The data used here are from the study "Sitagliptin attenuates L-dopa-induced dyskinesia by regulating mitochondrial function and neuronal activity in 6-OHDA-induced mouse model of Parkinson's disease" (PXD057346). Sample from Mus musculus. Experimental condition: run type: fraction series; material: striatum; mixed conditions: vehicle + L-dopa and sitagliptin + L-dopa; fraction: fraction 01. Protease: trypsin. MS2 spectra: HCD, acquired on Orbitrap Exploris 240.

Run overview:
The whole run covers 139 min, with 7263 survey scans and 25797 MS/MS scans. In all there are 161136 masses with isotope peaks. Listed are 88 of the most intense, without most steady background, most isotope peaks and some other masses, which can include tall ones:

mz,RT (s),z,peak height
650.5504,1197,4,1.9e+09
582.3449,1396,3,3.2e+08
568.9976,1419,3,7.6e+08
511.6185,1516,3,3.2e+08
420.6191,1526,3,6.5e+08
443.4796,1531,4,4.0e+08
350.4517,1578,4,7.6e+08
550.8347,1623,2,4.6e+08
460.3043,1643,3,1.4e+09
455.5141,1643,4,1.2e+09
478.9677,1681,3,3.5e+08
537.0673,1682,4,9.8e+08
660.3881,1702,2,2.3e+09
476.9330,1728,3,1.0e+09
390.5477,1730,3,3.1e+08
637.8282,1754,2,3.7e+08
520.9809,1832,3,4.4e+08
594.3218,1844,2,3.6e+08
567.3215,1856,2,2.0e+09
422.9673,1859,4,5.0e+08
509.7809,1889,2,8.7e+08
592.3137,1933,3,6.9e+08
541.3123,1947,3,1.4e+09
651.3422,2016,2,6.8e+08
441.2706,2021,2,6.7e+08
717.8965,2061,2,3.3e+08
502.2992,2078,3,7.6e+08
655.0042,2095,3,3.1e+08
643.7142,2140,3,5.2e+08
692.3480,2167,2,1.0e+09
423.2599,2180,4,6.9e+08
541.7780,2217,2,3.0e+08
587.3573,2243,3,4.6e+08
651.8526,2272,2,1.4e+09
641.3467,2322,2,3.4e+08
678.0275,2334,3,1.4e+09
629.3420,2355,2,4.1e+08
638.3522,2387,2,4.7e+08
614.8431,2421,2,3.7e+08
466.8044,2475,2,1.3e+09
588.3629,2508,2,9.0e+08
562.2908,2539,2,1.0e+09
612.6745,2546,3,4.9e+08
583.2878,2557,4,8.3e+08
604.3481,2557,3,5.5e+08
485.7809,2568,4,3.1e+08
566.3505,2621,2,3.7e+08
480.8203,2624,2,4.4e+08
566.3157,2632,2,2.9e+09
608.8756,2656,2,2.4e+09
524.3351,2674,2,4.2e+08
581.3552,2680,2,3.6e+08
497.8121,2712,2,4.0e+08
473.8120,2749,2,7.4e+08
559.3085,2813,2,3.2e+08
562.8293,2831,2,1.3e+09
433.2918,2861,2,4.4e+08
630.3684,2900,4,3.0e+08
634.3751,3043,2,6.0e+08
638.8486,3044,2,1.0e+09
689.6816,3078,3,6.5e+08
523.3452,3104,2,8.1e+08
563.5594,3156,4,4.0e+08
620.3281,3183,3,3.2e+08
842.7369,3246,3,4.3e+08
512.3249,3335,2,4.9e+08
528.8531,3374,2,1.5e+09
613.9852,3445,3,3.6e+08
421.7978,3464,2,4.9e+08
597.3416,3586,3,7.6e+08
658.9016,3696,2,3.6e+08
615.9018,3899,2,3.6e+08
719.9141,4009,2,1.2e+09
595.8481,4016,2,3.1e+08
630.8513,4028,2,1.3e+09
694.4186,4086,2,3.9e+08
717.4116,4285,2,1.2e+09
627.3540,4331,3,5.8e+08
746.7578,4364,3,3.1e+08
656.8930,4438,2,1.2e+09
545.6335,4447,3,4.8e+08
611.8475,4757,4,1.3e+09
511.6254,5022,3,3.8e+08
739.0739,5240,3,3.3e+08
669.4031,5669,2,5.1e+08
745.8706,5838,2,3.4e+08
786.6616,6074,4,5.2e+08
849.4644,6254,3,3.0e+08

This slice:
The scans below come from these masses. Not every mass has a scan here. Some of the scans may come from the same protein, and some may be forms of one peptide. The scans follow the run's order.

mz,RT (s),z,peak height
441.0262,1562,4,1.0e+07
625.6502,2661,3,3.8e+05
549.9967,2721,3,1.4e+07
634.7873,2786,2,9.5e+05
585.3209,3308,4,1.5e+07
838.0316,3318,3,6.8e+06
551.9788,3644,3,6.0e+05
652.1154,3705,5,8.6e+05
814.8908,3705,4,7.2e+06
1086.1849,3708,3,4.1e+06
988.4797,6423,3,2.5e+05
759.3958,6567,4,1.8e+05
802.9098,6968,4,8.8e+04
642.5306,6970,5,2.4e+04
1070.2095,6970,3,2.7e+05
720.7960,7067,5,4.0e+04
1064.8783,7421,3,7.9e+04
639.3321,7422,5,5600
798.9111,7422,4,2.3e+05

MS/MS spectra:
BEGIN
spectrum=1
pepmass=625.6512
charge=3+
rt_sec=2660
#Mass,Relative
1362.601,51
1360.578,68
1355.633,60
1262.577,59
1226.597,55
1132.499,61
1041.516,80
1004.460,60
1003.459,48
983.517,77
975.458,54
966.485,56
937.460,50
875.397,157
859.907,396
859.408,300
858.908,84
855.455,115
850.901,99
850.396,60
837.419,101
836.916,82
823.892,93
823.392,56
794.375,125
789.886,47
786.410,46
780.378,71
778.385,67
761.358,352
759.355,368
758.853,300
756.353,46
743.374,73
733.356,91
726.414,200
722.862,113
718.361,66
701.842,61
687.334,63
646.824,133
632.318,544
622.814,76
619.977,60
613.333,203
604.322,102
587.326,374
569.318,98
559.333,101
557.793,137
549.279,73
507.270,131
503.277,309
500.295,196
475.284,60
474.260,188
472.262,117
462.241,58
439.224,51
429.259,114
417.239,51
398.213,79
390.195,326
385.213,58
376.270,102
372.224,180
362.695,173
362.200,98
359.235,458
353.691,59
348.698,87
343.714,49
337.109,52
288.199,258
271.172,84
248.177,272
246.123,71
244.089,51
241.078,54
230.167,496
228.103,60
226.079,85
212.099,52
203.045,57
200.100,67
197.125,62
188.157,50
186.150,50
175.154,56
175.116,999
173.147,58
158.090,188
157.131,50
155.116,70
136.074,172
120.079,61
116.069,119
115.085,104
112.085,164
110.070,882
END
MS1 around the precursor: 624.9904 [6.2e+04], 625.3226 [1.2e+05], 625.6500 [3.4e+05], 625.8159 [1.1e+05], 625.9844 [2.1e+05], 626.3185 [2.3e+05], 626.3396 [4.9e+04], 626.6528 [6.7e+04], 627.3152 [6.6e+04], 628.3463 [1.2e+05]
Best match: [TMT6plex]-C[Carbamidomethyl]LEENQELRDAIR
Confidence in the match: secure
Protein: NF-kappa-B essential modulator (Ikbkg, O88522)
Peak identities: {"imm R-NH3": 112.085, "y1-NH3": 158.090, "y1": 175.116, "internal EN-H2O": 226.079, "tag ion": 230.167, "internal EN": 244.089, "y2-NH3": 271.172, "y2": 288.199, "y3": 359.235, "a1": 362.200, "y6 2+": 372.224, "internal LRD": 385.213, "b1": 390.195, "y4": 474.260, "a2": 475.284, "b2": 503.277, "y9-NH3 2+": 549.279, "y9 2+": 557.793, "a3": 604.322, "y5-NH3": 613.333, "prec-NH3 3+": 619.977, "b3": 632.318, "y6-NH3": 726.414, "y12 2+": 743.374, "b10 2+": 758.853, "b10 2+ isotope": 759.355, "b4": 761.358, "b11 2+": 794.375, "y7-NH3": 855.455, "b5": 875.397, "a6": 975.458, "y8-NH3": 983.517, "b6": 1003.459, "b6 isotope": 1004.460, "b7": 1132.499, "y10-NH3": 1226.597, "y11-NH3": 1355.633}

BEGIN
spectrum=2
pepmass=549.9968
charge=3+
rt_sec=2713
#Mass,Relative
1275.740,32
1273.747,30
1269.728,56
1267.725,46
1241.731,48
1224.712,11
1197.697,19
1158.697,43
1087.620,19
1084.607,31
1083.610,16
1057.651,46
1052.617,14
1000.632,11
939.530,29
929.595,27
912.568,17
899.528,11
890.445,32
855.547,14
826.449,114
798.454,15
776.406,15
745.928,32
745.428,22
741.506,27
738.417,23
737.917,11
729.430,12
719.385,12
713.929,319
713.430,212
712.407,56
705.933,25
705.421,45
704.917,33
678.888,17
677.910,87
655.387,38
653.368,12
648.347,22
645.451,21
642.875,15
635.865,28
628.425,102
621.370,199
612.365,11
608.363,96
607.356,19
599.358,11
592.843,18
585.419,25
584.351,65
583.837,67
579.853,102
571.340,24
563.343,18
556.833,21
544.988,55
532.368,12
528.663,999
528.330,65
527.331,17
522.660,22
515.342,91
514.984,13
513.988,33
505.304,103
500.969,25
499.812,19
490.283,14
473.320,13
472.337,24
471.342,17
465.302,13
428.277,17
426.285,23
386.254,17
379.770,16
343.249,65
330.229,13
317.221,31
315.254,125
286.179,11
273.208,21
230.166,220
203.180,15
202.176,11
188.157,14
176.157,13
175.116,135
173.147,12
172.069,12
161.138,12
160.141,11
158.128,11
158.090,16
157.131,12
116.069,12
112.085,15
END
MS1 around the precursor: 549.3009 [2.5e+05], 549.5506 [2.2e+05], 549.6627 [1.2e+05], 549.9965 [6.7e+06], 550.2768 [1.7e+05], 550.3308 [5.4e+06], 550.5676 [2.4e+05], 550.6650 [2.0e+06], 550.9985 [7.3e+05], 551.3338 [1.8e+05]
Best match: [TMT6plex]-LM[Oxidation]TGAGNILK[TMT6plex]R
Confidence in the match: secure
Protein: Sodium/calcium exchanger 1 (Slc8a1, P70414)
Peak identities: {"imm R-NH3": 112.085, "y1-NH3": 158.090, "y1": 175.116, "tag ion": 230.166, "a1": 315.254, "b1": 343.249, "y4 2+": 379.770, "b2-CH4SO": 426.285, "y5-NH3 2+": 428.277, "y6 2+": 465.302, "b2": 490.283, "y2-NH3": 515.342, "b3-CH4SO": 527.331, "prec-CH4SO 3+": 528.663, "y2": 532.368, "y9-NH3 2+": 571.340, "y9 2+": 579.853, "b4-CH4SO": 584.351, "y10-CH4SO 2+": 621.370, "y3-NH3": 628.425, "y3": 645.451, "b4": 648.347, "y10 2+": 653.368, "b5-CH4SO": 655.387, "b6-CH4SO": 712.407, "b5": 719.385, "y4-NH3": 741.506, "b6": 776.406, "b7-CH4SO": 826.449, "y5-NH3": 855.547, "b7": 890.445, "y6-NH3": 912.568, "y6": 929.595, "b8-CH4SO": 939.530, "y7": 1000.632, "b9-CH4SO": 1052.617, "y8": 1057.651, "y9": 1158.697, "y10-CH4SO": 1241.731}

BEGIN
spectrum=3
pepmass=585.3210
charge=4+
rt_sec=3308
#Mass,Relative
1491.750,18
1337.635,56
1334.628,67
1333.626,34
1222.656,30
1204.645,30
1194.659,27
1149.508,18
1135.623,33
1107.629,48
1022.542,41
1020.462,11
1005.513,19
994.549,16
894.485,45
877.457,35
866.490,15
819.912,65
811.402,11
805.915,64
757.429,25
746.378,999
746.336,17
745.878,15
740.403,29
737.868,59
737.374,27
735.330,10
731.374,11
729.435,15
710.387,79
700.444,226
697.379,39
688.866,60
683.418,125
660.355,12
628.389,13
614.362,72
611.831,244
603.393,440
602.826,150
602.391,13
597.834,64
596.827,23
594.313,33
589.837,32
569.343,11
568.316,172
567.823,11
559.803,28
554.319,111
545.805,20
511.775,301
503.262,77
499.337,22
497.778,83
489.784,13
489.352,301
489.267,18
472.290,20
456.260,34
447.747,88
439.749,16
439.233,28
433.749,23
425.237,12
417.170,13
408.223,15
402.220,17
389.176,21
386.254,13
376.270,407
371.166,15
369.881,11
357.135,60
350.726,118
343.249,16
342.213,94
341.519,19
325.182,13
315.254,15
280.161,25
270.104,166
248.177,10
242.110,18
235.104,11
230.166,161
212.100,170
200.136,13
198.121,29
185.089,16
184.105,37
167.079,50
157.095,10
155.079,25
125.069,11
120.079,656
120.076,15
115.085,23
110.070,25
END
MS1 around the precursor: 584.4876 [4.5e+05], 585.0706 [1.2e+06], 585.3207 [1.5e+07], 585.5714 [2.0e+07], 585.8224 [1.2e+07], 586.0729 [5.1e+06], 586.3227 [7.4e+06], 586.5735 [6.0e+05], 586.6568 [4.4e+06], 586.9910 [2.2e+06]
Best match: [TMT6plex]-IEREHQISPGDFPNLK[TMT6plex]
Confidence in the match: secure
Protein: EH domain-containing protein 3 (Ehd3, Q9QXY6)
Peak identities: {"imm H": 110.070, "imm F": 120.079, "internal PG": 155.079, "internal SP-CO": 157.095, "internal SP-H2O": 167.079, "internal PN-CO": 184.105, "internal SP": 185.089, "internal PN": 212.100, "tag ion": 230.166, "internal SPG": 242.110, "internal PGD": 270.104, "a1": 315.254, "internal PNL": 325.182, "b6 3+": 341.519, "y4-NH3 2+": 342.213, "b1": 343.249, "y4 2+": 350.726, "internal SPGD": 357.135, "y1": 376.270, "b8 3+": 408.223, "internal PGDF": 417.170, "b5-NH3 2+": 439.233, "b5 2+": 447.747, "b2": 472.290, "y2": 489.352, "b6-NH3 2+": 503.262, "b6 2+": 511.775, "b7-NH3 2+": 559.803, "b7 2+": 568.316, "b8-H2O 2+": 602.826, "y3": 603.393, "b8 2+": 611.831, "b3": 628.389, "b9 2+": 660.355, "y4-NH3": 683.418, "b10 2+": 688.866, "y4": 700.444, "a4": 729.435, "b11-H2O 2+": 737.374, "b11-NH3 2+": 737.868, "b4-NH3": 740.403, "b11 2+": 746.378, "b4": 757.429, "b12-NH3 2+": 811.402, "b12 2+": 819.912, "a5": 866.490, "b5-NH3": 877.457, "b5": 894.485, "a6": 994.549, "b6-NH3": 1005.513, "b6": 1022.542, "a7": 1107.629, "b7": 1135.623, "a8": 1194.659, "b8-H2O": 1204.645, "b8": 1222.656, "b11": 1491.750}

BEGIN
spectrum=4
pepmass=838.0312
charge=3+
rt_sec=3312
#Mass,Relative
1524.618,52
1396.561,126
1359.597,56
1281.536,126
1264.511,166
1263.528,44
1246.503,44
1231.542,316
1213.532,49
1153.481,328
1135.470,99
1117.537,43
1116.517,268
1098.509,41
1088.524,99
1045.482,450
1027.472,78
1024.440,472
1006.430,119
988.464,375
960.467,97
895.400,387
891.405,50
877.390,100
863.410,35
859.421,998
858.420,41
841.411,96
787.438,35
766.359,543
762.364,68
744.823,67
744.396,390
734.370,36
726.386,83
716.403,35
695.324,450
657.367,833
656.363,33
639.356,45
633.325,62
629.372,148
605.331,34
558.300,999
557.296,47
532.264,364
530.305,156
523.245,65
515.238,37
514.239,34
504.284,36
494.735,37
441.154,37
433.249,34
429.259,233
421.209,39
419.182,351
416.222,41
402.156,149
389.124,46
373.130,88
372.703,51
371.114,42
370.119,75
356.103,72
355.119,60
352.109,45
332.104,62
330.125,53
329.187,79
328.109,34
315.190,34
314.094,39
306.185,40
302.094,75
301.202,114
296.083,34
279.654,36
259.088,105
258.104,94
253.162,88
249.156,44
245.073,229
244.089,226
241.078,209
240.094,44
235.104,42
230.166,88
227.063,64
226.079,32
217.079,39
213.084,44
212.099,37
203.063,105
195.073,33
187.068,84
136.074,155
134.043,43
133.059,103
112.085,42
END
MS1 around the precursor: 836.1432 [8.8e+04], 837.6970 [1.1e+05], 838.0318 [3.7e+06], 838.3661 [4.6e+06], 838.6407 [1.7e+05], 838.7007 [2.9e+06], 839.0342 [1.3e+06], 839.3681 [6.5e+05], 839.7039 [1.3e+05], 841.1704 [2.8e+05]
Best match: [TMT6plex]-AQEVSDEGADQEEEAYLRED
Confidence in the match: secure
Protein: Diablo IAP-binding mitochondrial protein (Diablo, Q9JIQ3)
Peak identities: {"imm R-NH3": 112.085, "y1": 134.043, "imm Y": 136.074, "internal EG": 187.068, "internal SD": 203.063, "tag ion": 230.166, "internal AY": 235.104, "internal QE-H2O": 240.094, "internal EE-H2O": 241.078, "internal DQ": 244.089, "y2-H2O": 245.073, "internal QE": 258.104, "internal EE": 259.088, "b1": 301.202, "internal DEG": 302.094, "internal SDE-H2O": 314.094, "internal EEA": 330.125, "internal SDE": 332.104, "internal DQE-H2O": 355.119, "internal DQE": 373.130, "internal SDEG": 389.124, "y3-NH3": 402.156, "y3": 419.182, "b2": 429.259, "internal YLR": 433.249, "internal AYLR": 504.284, "y4-NH3": 515.238, "a3": 530.305, "y4": 532.264, "b3": 558.300, "a4": 629.372, "b4-H2O": 639.356, "b4": 657.367, "y5": 695.324, "a5": 716.403, "b5-H2O": 726.386, "b5": 744.396, "y6": 766.359, "b6-H2O": 841.411, "b6": 859.421, "y7-H2O": 877.390, "y7": 895.400, "a7": 960.467, "b7": 988.464, "y8-H2O": 1006.430, "y8": 1024.440, "b8-H2O": 1027.472, "b8": 1045.482, "a9": 1088.524, "b9-H2O": 1098.509, "b9": 1116.517, "y9-H2O": 1135.470, "y9": 1153.481, "b10-H2O": 1213.532, "b10": 1231.542, "y10-H2O": 1263.528, "y10-NH3": 1264.511, "y10": 1281.536, "b11": 1359.597, "y11": 1396.561, "y13": 1524.618}

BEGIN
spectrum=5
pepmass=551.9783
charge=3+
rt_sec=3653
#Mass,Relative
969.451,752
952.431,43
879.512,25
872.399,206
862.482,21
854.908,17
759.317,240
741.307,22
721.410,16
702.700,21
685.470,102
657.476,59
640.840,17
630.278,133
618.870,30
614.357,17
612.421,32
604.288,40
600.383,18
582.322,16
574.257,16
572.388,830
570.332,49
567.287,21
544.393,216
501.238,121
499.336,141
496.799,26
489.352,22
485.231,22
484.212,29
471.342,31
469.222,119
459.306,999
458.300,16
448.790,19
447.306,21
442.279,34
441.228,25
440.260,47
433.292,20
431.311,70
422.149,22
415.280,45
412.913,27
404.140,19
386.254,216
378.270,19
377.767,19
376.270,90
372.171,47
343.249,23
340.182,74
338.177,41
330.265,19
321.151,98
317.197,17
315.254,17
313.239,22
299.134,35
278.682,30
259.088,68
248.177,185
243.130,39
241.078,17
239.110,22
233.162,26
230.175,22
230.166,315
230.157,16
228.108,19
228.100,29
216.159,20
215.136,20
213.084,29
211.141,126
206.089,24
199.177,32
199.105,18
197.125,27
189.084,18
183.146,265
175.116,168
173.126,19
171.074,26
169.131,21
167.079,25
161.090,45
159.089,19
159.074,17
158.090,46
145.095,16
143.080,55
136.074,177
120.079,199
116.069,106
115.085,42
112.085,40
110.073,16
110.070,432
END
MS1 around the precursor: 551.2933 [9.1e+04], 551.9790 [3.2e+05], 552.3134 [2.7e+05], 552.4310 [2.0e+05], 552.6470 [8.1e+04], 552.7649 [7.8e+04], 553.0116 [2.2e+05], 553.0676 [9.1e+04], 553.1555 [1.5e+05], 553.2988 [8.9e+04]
Best match: TK[TMT6plex]LLPLEEYYR
Confidence in the match: secure
Protein: EH domain-containing protein 3 (Ehd3, Q9QXY6)
Peak identities: {"imm R-NH3": 112.085, "imm Y": 136.074, "y1-NH3": 158.090, "y1": 175.116, "internal LP-CO": 183.146, "internal LP": 211.141, "internal LE-CO": 215.136, "b2 2+": 230.157, "tag ion": 230.166, "internal EE-H2O": 241.078, "internal LE": 243.130, "internal EE": 259.088, "y2-NH3": 321.151, "y2": 338.177, "internal PLE": 340.182, "internal LEE": 372.171, "internal EEY-H2O": 404.140, "internal EEY": 422.149, "a2": 431.311, "b2-NH3": 442.279, "b2": 459.306, "internal PLEE": 469.222, "internal K[TMT6plex]L": 471.342, "y3-NH3": 484.212, "y7 2+": 485.231, "y3": 501.238, "a3": 544.393, "b3": 572.388, "y4": 630.278, "a4": 657.476, "b4": 685.470, "y5-H2O": 741.307, "y5": 759.317, "y6": 872.399, "y7-NH3": 952.431, "y7": 969.451}

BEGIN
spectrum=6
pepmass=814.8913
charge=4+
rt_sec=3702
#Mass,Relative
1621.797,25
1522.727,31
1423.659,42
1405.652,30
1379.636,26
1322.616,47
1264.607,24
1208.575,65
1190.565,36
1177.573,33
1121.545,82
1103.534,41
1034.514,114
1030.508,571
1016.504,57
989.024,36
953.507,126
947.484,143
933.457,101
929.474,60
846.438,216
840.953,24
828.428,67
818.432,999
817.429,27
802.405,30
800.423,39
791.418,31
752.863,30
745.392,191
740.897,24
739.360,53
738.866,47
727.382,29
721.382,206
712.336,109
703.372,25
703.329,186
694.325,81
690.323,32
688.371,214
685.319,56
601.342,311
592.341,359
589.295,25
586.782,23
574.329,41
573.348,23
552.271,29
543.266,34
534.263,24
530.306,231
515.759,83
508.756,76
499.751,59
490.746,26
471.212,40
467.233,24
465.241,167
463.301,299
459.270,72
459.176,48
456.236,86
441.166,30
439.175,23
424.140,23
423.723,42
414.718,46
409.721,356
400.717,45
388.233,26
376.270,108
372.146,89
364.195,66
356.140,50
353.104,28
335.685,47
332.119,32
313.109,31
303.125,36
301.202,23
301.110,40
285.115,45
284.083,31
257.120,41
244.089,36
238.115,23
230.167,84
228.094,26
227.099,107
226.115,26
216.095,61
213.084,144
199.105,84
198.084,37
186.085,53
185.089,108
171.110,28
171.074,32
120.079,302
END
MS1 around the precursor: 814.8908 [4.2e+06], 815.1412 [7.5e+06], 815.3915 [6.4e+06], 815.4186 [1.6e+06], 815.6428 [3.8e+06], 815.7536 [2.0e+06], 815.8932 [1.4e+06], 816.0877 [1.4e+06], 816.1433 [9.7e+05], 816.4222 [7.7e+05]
Best match: [TMT6plex]-ASAAASGTTSSSNTVVAGQDSFPDPEESK[TMT6plex]
Confidence in the match: secure
Protein: Protein furry homolog (Fry, E9Q8I9)
Peak identities: {"imm F": 120.079, "internal VA": 171.110, "internal PD-CO": 185.089, "internal GQ": 186.085, "internal NT-H2O": 198.084, "internal PE-CO": 199.105, "internal PD": 213.084, "internal NT": 216.095, "internal PE": 227.099, "tag ion": 230.167, "internal QD": 244.089, "internal AGQ": 257.120, "internal SNT-H2O": 285.115, "internal GQD": 301.110, "b1": 301.202, "internal SNT": 303.125, "internal PEE": 356.140, "internal AGQD": 372.146, "y1": 376.270, "b2": 388.233, "y5-H2O 2+": 400.717, "y5 2+": 409.721, "internal PDPE": 439.175, "b3": 459.270, "y2": 463.301, "y6 2+": 467.233, "y7 2+": 515.759, "b4": 530.306, "a5": 573.348, "y3-H2O": 574.329, "y8 2+": 589.295, "y3": 592.341, "b5": 601.342, "b6": 688.371, "y10 2+": 690.323, "y4-H2O": 703.372, "y4": 721.382, "b7-H2O": 727.382, "b7": 745.392, "y5-H2O": 800.423, "y5": 818.432, "b8-H2O": 828.428, "b8": 846.438, "b9-H2O": 929.474, "y6": 933.457, "b9": 947.484, "b10-H2O": 1016.504, "y7": 1030.508, "b10": 1034.514, "b11-H2O": 1103.534, "b11": 1121.545, "y8": 1177.573, "b12-H2O": 1190.565, "b12": 1208.575, "y9": 1264.607, "b13": 1322.616, "y10": 1379.636, "b14-H2O": 1405.652, "b14": 1423.659, "b15": 1522.727, "b16": 1621.797}

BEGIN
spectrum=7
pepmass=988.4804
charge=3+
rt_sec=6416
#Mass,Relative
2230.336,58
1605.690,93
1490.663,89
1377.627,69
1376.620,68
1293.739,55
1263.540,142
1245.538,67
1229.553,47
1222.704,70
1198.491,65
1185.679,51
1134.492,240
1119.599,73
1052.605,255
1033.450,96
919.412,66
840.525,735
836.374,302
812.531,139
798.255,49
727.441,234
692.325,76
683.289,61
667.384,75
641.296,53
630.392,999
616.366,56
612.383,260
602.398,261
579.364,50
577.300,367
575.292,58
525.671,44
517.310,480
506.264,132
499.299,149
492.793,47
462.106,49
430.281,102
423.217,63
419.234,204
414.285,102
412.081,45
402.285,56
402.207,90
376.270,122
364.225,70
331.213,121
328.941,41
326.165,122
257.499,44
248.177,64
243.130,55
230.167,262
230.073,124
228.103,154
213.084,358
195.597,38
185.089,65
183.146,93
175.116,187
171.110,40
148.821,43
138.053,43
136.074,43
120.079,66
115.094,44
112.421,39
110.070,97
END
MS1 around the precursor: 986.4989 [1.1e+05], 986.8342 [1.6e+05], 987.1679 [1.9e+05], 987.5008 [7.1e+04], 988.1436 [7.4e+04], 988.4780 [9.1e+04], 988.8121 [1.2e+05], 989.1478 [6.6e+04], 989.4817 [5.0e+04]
Best match: [TMT6plex]-TVSLPLPDLGANN[Deamidated]LETNM[Oxidation]GSDASPFR with an M+1 precursor
Confidence in the match: uncertain
Next best: [TMT6plex]-TVSLPLPDLGAN[Deamidated]NLETNM[Oxidation]GSDASPFR with an M+1 precursor (uncertain)
Protein: tRNA (adenine(58)-N(1))-methyltransferase catalytic subunit TRMT61A (Trmt61a, Q80XC2)
Peak identities (first sequence): {"imm F": 120.079, "internal LG": 171.110, "y1": 175.116, "internal SP": 185.089, "internal PD": 213.084, "internal NN[Deamidated]": 230.073, "tag ion": 230.167, "internal LE": 243.130, "internal LPD": 326.165, "b1": 331.213, "y3-NH3": 402.207, "a2": 402.285, "y3": 419.234, "internal PLPD": 423.217, "b2": 430.281, "b3-H2O": 499.299, "y4": 506.264, "b3": 517.310, "y5": 577.300, "a4": 602.398, "b4-H2O": 612.383, "b4": 630.392, "y6": 692.325, "b5": 727.441, "a6": 812.531, "y8": 836.374, "b6": 840.525, "y9-CH4SO": 919.412, "y10-CH4SO": 1033.450, "b8": 1052.605, "y11-CH4SO": 1134.492, "y11": 1198.491, "b10": 1222.704, "y12-CH4SO": 1263.540, "b11": 1293.739, "y13-CH4SO": 1376.620, "y13-CH4SO isotope": 1377.627, "y15-CH4SO": 1605.690}

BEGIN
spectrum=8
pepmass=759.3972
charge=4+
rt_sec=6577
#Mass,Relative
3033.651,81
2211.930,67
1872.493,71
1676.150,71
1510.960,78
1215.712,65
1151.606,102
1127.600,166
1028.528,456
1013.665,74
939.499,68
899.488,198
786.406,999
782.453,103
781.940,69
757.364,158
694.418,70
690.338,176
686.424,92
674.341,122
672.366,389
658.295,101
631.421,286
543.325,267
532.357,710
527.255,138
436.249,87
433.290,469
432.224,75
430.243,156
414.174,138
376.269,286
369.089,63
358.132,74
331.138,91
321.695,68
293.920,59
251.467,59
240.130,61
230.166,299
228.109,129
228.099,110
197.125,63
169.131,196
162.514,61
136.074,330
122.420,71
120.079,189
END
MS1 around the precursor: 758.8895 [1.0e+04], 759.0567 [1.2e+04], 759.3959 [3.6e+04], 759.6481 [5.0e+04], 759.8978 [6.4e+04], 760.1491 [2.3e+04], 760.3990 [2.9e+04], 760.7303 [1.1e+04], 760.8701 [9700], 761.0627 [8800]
Best match: [TMT6plex]-EALENIEVPVGC[Carbamidomethyl]LMVYNNEVVGK[TMT6plex]
Confidence in the match: secure
Protein: tRNA-specific adenosine deaminase 2 (Adat2, Q6P6J0)
Peak identities: {"imm Y": 136.074, "internal VP-CO": 169.131, "internal VP": 197.125, "tag ion": 230.166, "internal GC[Carbamidomethyl]L": 331.138, "internal NNE": 358.132, "y1": 376.269, "internal PVGC[Carbamidomethyl]": 414.174, "b2": 430.243, "y2": 433.290, "internal PVGC[Carbamidomethyl]L": 527.255, "y3": 532.357, "b3": 543.325, "y4": 631.421, "internal PVGC[Carbamidomethyl]LM": 658.295, "b4": 672.366, "b5": 786.406, "b6": 899.488, "b7": 1028.528, "b8": 1127.600, "y8": 1151.606}

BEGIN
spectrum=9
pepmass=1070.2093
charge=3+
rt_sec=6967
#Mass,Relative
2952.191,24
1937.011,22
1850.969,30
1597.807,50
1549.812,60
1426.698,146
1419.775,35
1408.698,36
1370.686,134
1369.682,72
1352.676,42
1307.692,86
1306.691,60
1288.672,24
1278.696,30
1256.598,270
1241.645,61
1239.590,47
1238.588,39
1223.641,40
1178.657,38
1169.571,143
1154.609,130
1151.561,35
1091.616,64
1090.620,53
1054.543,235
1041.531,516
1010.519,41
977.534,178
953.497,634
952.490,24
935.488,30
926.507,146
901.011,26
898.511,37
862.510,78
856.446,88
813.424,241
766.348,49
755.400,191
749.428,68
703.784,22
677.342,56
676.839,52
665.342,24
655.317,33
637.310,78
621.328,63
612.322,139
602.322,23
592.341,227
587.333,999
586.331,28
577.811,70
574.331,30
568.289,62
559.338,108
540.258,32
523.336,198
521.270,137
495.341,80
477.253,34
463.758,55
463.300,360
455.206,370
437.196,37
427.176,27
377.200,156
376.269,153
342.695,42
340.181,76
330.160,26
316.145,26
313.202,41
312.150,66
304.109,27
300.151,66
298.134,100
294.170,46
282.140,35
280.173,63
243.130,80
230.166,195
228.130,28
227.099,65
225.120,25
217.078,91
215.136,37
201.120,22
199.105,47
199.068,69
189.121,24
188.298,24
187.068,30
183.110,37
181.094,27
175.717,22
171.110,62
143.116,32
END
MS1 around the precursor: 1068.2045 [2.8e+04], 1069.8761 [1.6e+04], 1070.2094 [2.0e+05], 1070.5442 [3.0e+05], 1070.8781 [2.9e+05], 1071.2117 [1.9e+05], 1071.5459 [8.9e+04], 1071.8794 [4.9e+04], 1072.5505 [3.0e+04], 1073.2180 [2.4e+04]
Best match: [TMT6plex]-M[Oxidation]PIPELDLSELEGLGLSDTPTYESK[TMT6plex]
Confidence in the match: secure
Protein: Protein AF1q (Mllt11, P97783)
Peak identities: {"internal GL-CO": 143.116, "internal GL": 171.110, "internal TP-H2O": 181.094, "internal LS-H2O": 183.110, "internal EG": 187.068, "internal SE-H2O": 199.068, "internal TP": 199.105, "internal LS": 201.120, "internal EL-CO": 215.136, "internal SE": 217.078, "internal EL-H2O": 225.120, "internal PE": 227.099, "internal GLG": 228.130, "tag ion": 230.166, "internal EL": 243.130, "internal LEG-H2O": 282.140, "internal DLS-H2O": 298.134, "internal LEG": 300.151, "internal SDT": 304.109, "internal LSE-H2O": 312.150, "internal DLS": 316.145, "internal LSE": 330.160, "internal IPE": 340.181, "y1": 376.269, "b1": 377.200, "internal PELD": 455.206, "y2": 463.300, "y6 2+": 477.253, "b3-CH4SO": 523.336, "a3": 559.338, "internal PELDL": 568.289, "y3-H2O": 574.331, "b3": 587.333, "y3": 592.341, "internal PELDLS": 655.317, "internal PIPELD": 665.342, "b5-CH4SO": 749.428, "y4": 755.400, "b5": 813.424, "y5": 856.446, "b6-CH4SO": 862.510, "a6": 898.511, "b6": 926.507, "y6-H2O": 935.488, "y6": 953.497, "b7-CH4SO": 977.534, "b7": 1041.531, "y7": 1054.543, "b8-CH4SO": 1090.620, "b8-CH4SO isotope": 1091.616, "y8-H2O": 1151.561, "b8": 1154.609, "y8": 1169.571, "b9-H2O": 1223.641, "y9-H2O": 1238.588, "y9-H2O isotope": 1239.590, "b9": 1241.645, "y9": 1256.598, "b10-CH4SO": 1306.691, "b10-CH4SO isotope": 1307.692, "b10-H2O": 1352.676, "y10": 1369.682, "b10": 1370.686, "y11-H2O": 1408.698, "b11-CH4SO": 1419.775, "y11": 1426.698}

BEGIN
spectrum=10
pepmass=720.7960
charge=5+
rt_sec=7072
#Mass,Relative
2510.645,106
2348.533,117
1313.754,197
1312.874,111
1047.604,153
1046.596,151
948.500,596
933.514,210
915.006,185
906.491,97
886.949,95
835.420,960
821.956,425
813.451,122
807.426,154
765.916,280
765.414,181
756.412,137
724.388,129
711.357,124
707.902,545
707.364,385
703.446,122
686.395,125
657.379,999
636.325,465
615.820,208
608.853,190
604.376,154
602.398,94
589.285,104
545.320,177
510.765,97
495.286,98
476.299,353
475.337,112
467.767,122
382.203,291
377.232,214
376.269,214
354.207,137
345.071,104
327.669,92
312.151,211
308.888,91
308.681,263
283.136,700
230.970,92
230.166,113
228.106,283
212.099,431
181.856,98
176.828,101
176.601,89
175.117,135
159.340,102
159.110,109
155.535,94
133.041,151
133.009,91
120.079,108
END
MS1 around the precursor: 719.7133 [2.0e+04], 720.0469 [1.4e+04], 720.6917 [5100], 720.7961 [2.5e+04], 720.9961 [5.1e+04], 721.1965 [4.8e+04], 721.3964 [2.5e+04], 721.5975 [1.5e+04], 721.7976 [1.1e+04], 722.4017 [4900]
Best match: [TMT6plex]-FVC[Carbamidomethyl]AQLPNAVLESISVIDTPGILSGEK[TMT6plex]QR
Confidence in the match: secure
Protein: EH domain-containing protein 3 (Ehd3, Q9QXY6)
Peak identities: {"imm F": 120.079, "imm C(cam)": 133.041, "y1": 175.117, "internal PN": 212.099, "tag ion": 230.166, "internal PNA": 283.136, "b1": 377.232, "internal PNAV": 382.203, "b2": 476.299, "internal PNAVL": 495.286, "y9 2+": 608.853, "b3": 636.325, "y10 2+": 657.379, "b4": 707.364, "y11 2+": 707.902, "y12-H2O 2+": 756.412, "y12 2+": 765.414, "y12 2+ isotope": 765.916, "a5": 807.426, "y13 2+": 821.956, "b5": 835.420, "y15-NH3 2+": 906.491, "y15 2+": 915.006, "y6": 933.514, "b6": 948.500, "y7": 1046.596, "y7 isotope": 1047.604, "y10": 1313.754}

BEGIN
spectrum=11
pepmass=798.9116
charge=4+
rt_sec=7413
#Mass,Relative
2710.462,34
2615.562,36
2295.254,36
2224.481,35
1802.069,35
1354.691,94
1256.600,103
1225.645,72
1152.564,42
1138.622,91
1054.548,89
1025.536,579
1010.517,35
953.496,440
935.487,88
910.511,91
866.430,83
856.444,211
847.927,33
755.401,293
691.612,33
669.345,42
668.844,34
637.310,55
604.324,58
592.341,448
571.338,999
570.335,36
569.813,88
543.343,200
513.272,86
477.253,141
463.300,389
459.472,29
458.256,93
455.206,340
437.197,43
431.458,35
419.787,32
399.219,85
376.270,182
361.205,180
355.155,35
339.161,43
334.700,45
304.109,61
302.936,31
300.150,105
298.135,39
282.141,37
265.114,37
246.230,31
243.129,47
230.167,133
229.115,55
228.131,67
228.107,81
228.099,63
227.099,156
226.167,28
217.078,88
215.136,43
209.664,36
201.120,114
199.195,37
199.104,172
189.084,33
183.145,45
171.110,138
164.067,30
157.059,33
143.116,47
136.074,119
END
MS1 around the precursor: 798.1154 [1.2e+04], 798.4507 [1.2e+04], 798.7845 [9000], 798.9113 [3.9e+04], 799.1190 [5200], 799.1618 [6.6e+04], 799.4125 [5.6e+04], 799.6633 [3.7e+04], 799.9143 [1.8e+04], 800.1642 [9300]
Relative to scan 9, this peptide measures about 15.99 Da lighter. Shared peaks include scan 9's y2, y3, y4, y5, y6, y6 2+, y7 and y9. Shifted by that mass: scan 9's b1 to 361.205, b3 to 571.338, b6 to 910.511, b7 to 1025.536, b8 to 1138.622.
Best match: [TMT6plex]-MPIPELDLSELEGLGLSDTPTYESK[TMT6plex]
Confidence in the match: secure
Protein: Protein AF1q (Mllt11, P97783)
Peak identities: {"imm Y": 136.074, "internal GL-CO": 143.116, "internal GL": 171.110, "internal SE-CO": 189.084, "internal TP": 199.104, "internal LS": 201.120, "internal EL-CO": 215.136, "internal SE": 217.078, "internal PE": 227.099, "internal GLG": 228.131, "internal LD": 229.115, "tag ion": 230.167, "internal EL": 243.129, "internal TY": 265.114, "internal LEG-H2O": 282.141, "internal LEG": 300.150, "internal SDT": 304.109, "b1": 361.205, "y1": 376.270, "internal PELD": 455.206, "b2": 458.256, "y2": 463.300, "y6 2+": 477.253, "a3": 543.343, "b3": 571.338, "y3": 592.341, "y4": 755.401, "y5": 856.444, "b6": 910.511, "y6-H2O": 935.487, "y6": 953.496, "b7": 1025.536, "y7": 1054.548, "b8": 1138.622, "b9": 1225.645, "y9": 1256.600, "b10": 1354.691}

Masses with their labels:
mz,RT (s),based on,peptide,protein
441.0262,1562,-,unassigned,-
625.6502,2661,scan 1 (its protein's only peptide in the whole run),[TMT6plex]-C[Carbamidomethyl]LEENQELRDAIR,Ikbkg (rests on one peptide)
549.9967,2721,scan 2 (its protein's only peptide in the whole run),[TMT6plex]-LM[Oxidation]TGAGNILK[TMT6plex]R,Slc8a1 (rests on one peptide)
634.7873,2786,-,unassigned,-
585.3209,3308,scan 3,[TMT6plex]-IEREHQISPGDFPNLK[TMT6plex],Ehd3
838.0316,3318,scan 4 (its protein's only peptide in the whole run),[TMT6plex]-AQEVSDEGADQEEEAYLRED,Diablo (rests on one peptide)
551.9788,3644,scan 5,TK[TMT6plex]LLPLEEYYR,Ehd3
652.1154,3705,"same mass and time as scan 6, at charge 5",[TMT6plex]-ASAAASGTTSSSNTVVAGQDSFPDPEESK[TMT6plex],Fry
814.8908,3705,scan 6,[TMT6plex]-ASAAASGTTSSSNTVVAGQDSFPDPEESK[TMT6plex],Fry
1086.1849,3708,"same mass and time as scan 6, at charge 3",[TMT6plex]-ASAAASGTTSSSNTVVAGQDSFPDPEESK[TMT6plex],Fry
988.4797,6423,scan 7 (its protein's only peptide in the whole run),[TMT6plex]-TVSLPLPDLGANN[Deamidated]LETNM[Oxidation]GSDASPFR with an M+1 precursor (uncertain),Trmt61a (rests on one peptide)
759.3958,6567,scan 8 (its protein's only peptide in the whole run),[TMT6plex]-EALENIEVPVGC[Carbamidomethyl]LMVYNNEVVGK[TMT6plex],Adat2 (rests on one peptide)
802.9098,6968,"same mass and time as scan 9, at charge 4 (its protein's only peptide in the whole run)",[TMT6plex]-M[Oxidation]PIPELDLSELEGLGLSDTPTYESK[TMT6plex],Mllt11 (rests on one peptide)
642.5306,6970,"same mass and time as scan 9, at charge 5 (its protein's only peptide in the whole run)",[TMT6plex]-M[Oxidation]PIPELDLSELEGLGLSDTPTYESK[TMT6plex],Mllt11 (rests on one peptide)
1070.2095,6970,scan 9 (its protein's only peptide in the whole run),[TMT6plex]-M[Oxidation]PIPELDLSELEGLGLSDTPTYESK[TMT6plex],Mllt11 (rests on one peptide)
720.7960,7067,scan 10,[TMT6plex]-FVC[Carbamidomethyl]AQLPNAVLESISVIDTPGILSGEK[TMT6plex]QR,Ehd3
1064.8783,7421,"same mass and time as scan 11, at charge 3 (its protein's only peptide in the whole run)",[TMT6plex]-MPIPELDLSELEGLGLSDTPTYESK[TMT6plex],Mllt11 (rests on one peptide)
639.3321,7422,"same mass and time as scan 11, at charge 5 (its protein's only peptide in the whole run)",[TMT6plex]-MPIPELDLSELEGLGLSDTPTYESK[TMT6plex],Mllt11 (rests on one peptide)
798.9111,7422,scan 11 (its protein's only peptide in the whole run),[TMT6plex]-MPIPELDLSELEGLGLSDTPTYESK[TMT6plex],Mllt11 (rests on one peptide)

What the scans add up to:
- Scans 3, 5 and 10: 3 peptides of EH domain-containing protein 3 (Ehd3, Q9QXY6). These scans cover residues 31-41, 136-164 and 342-357 of its 535 residues.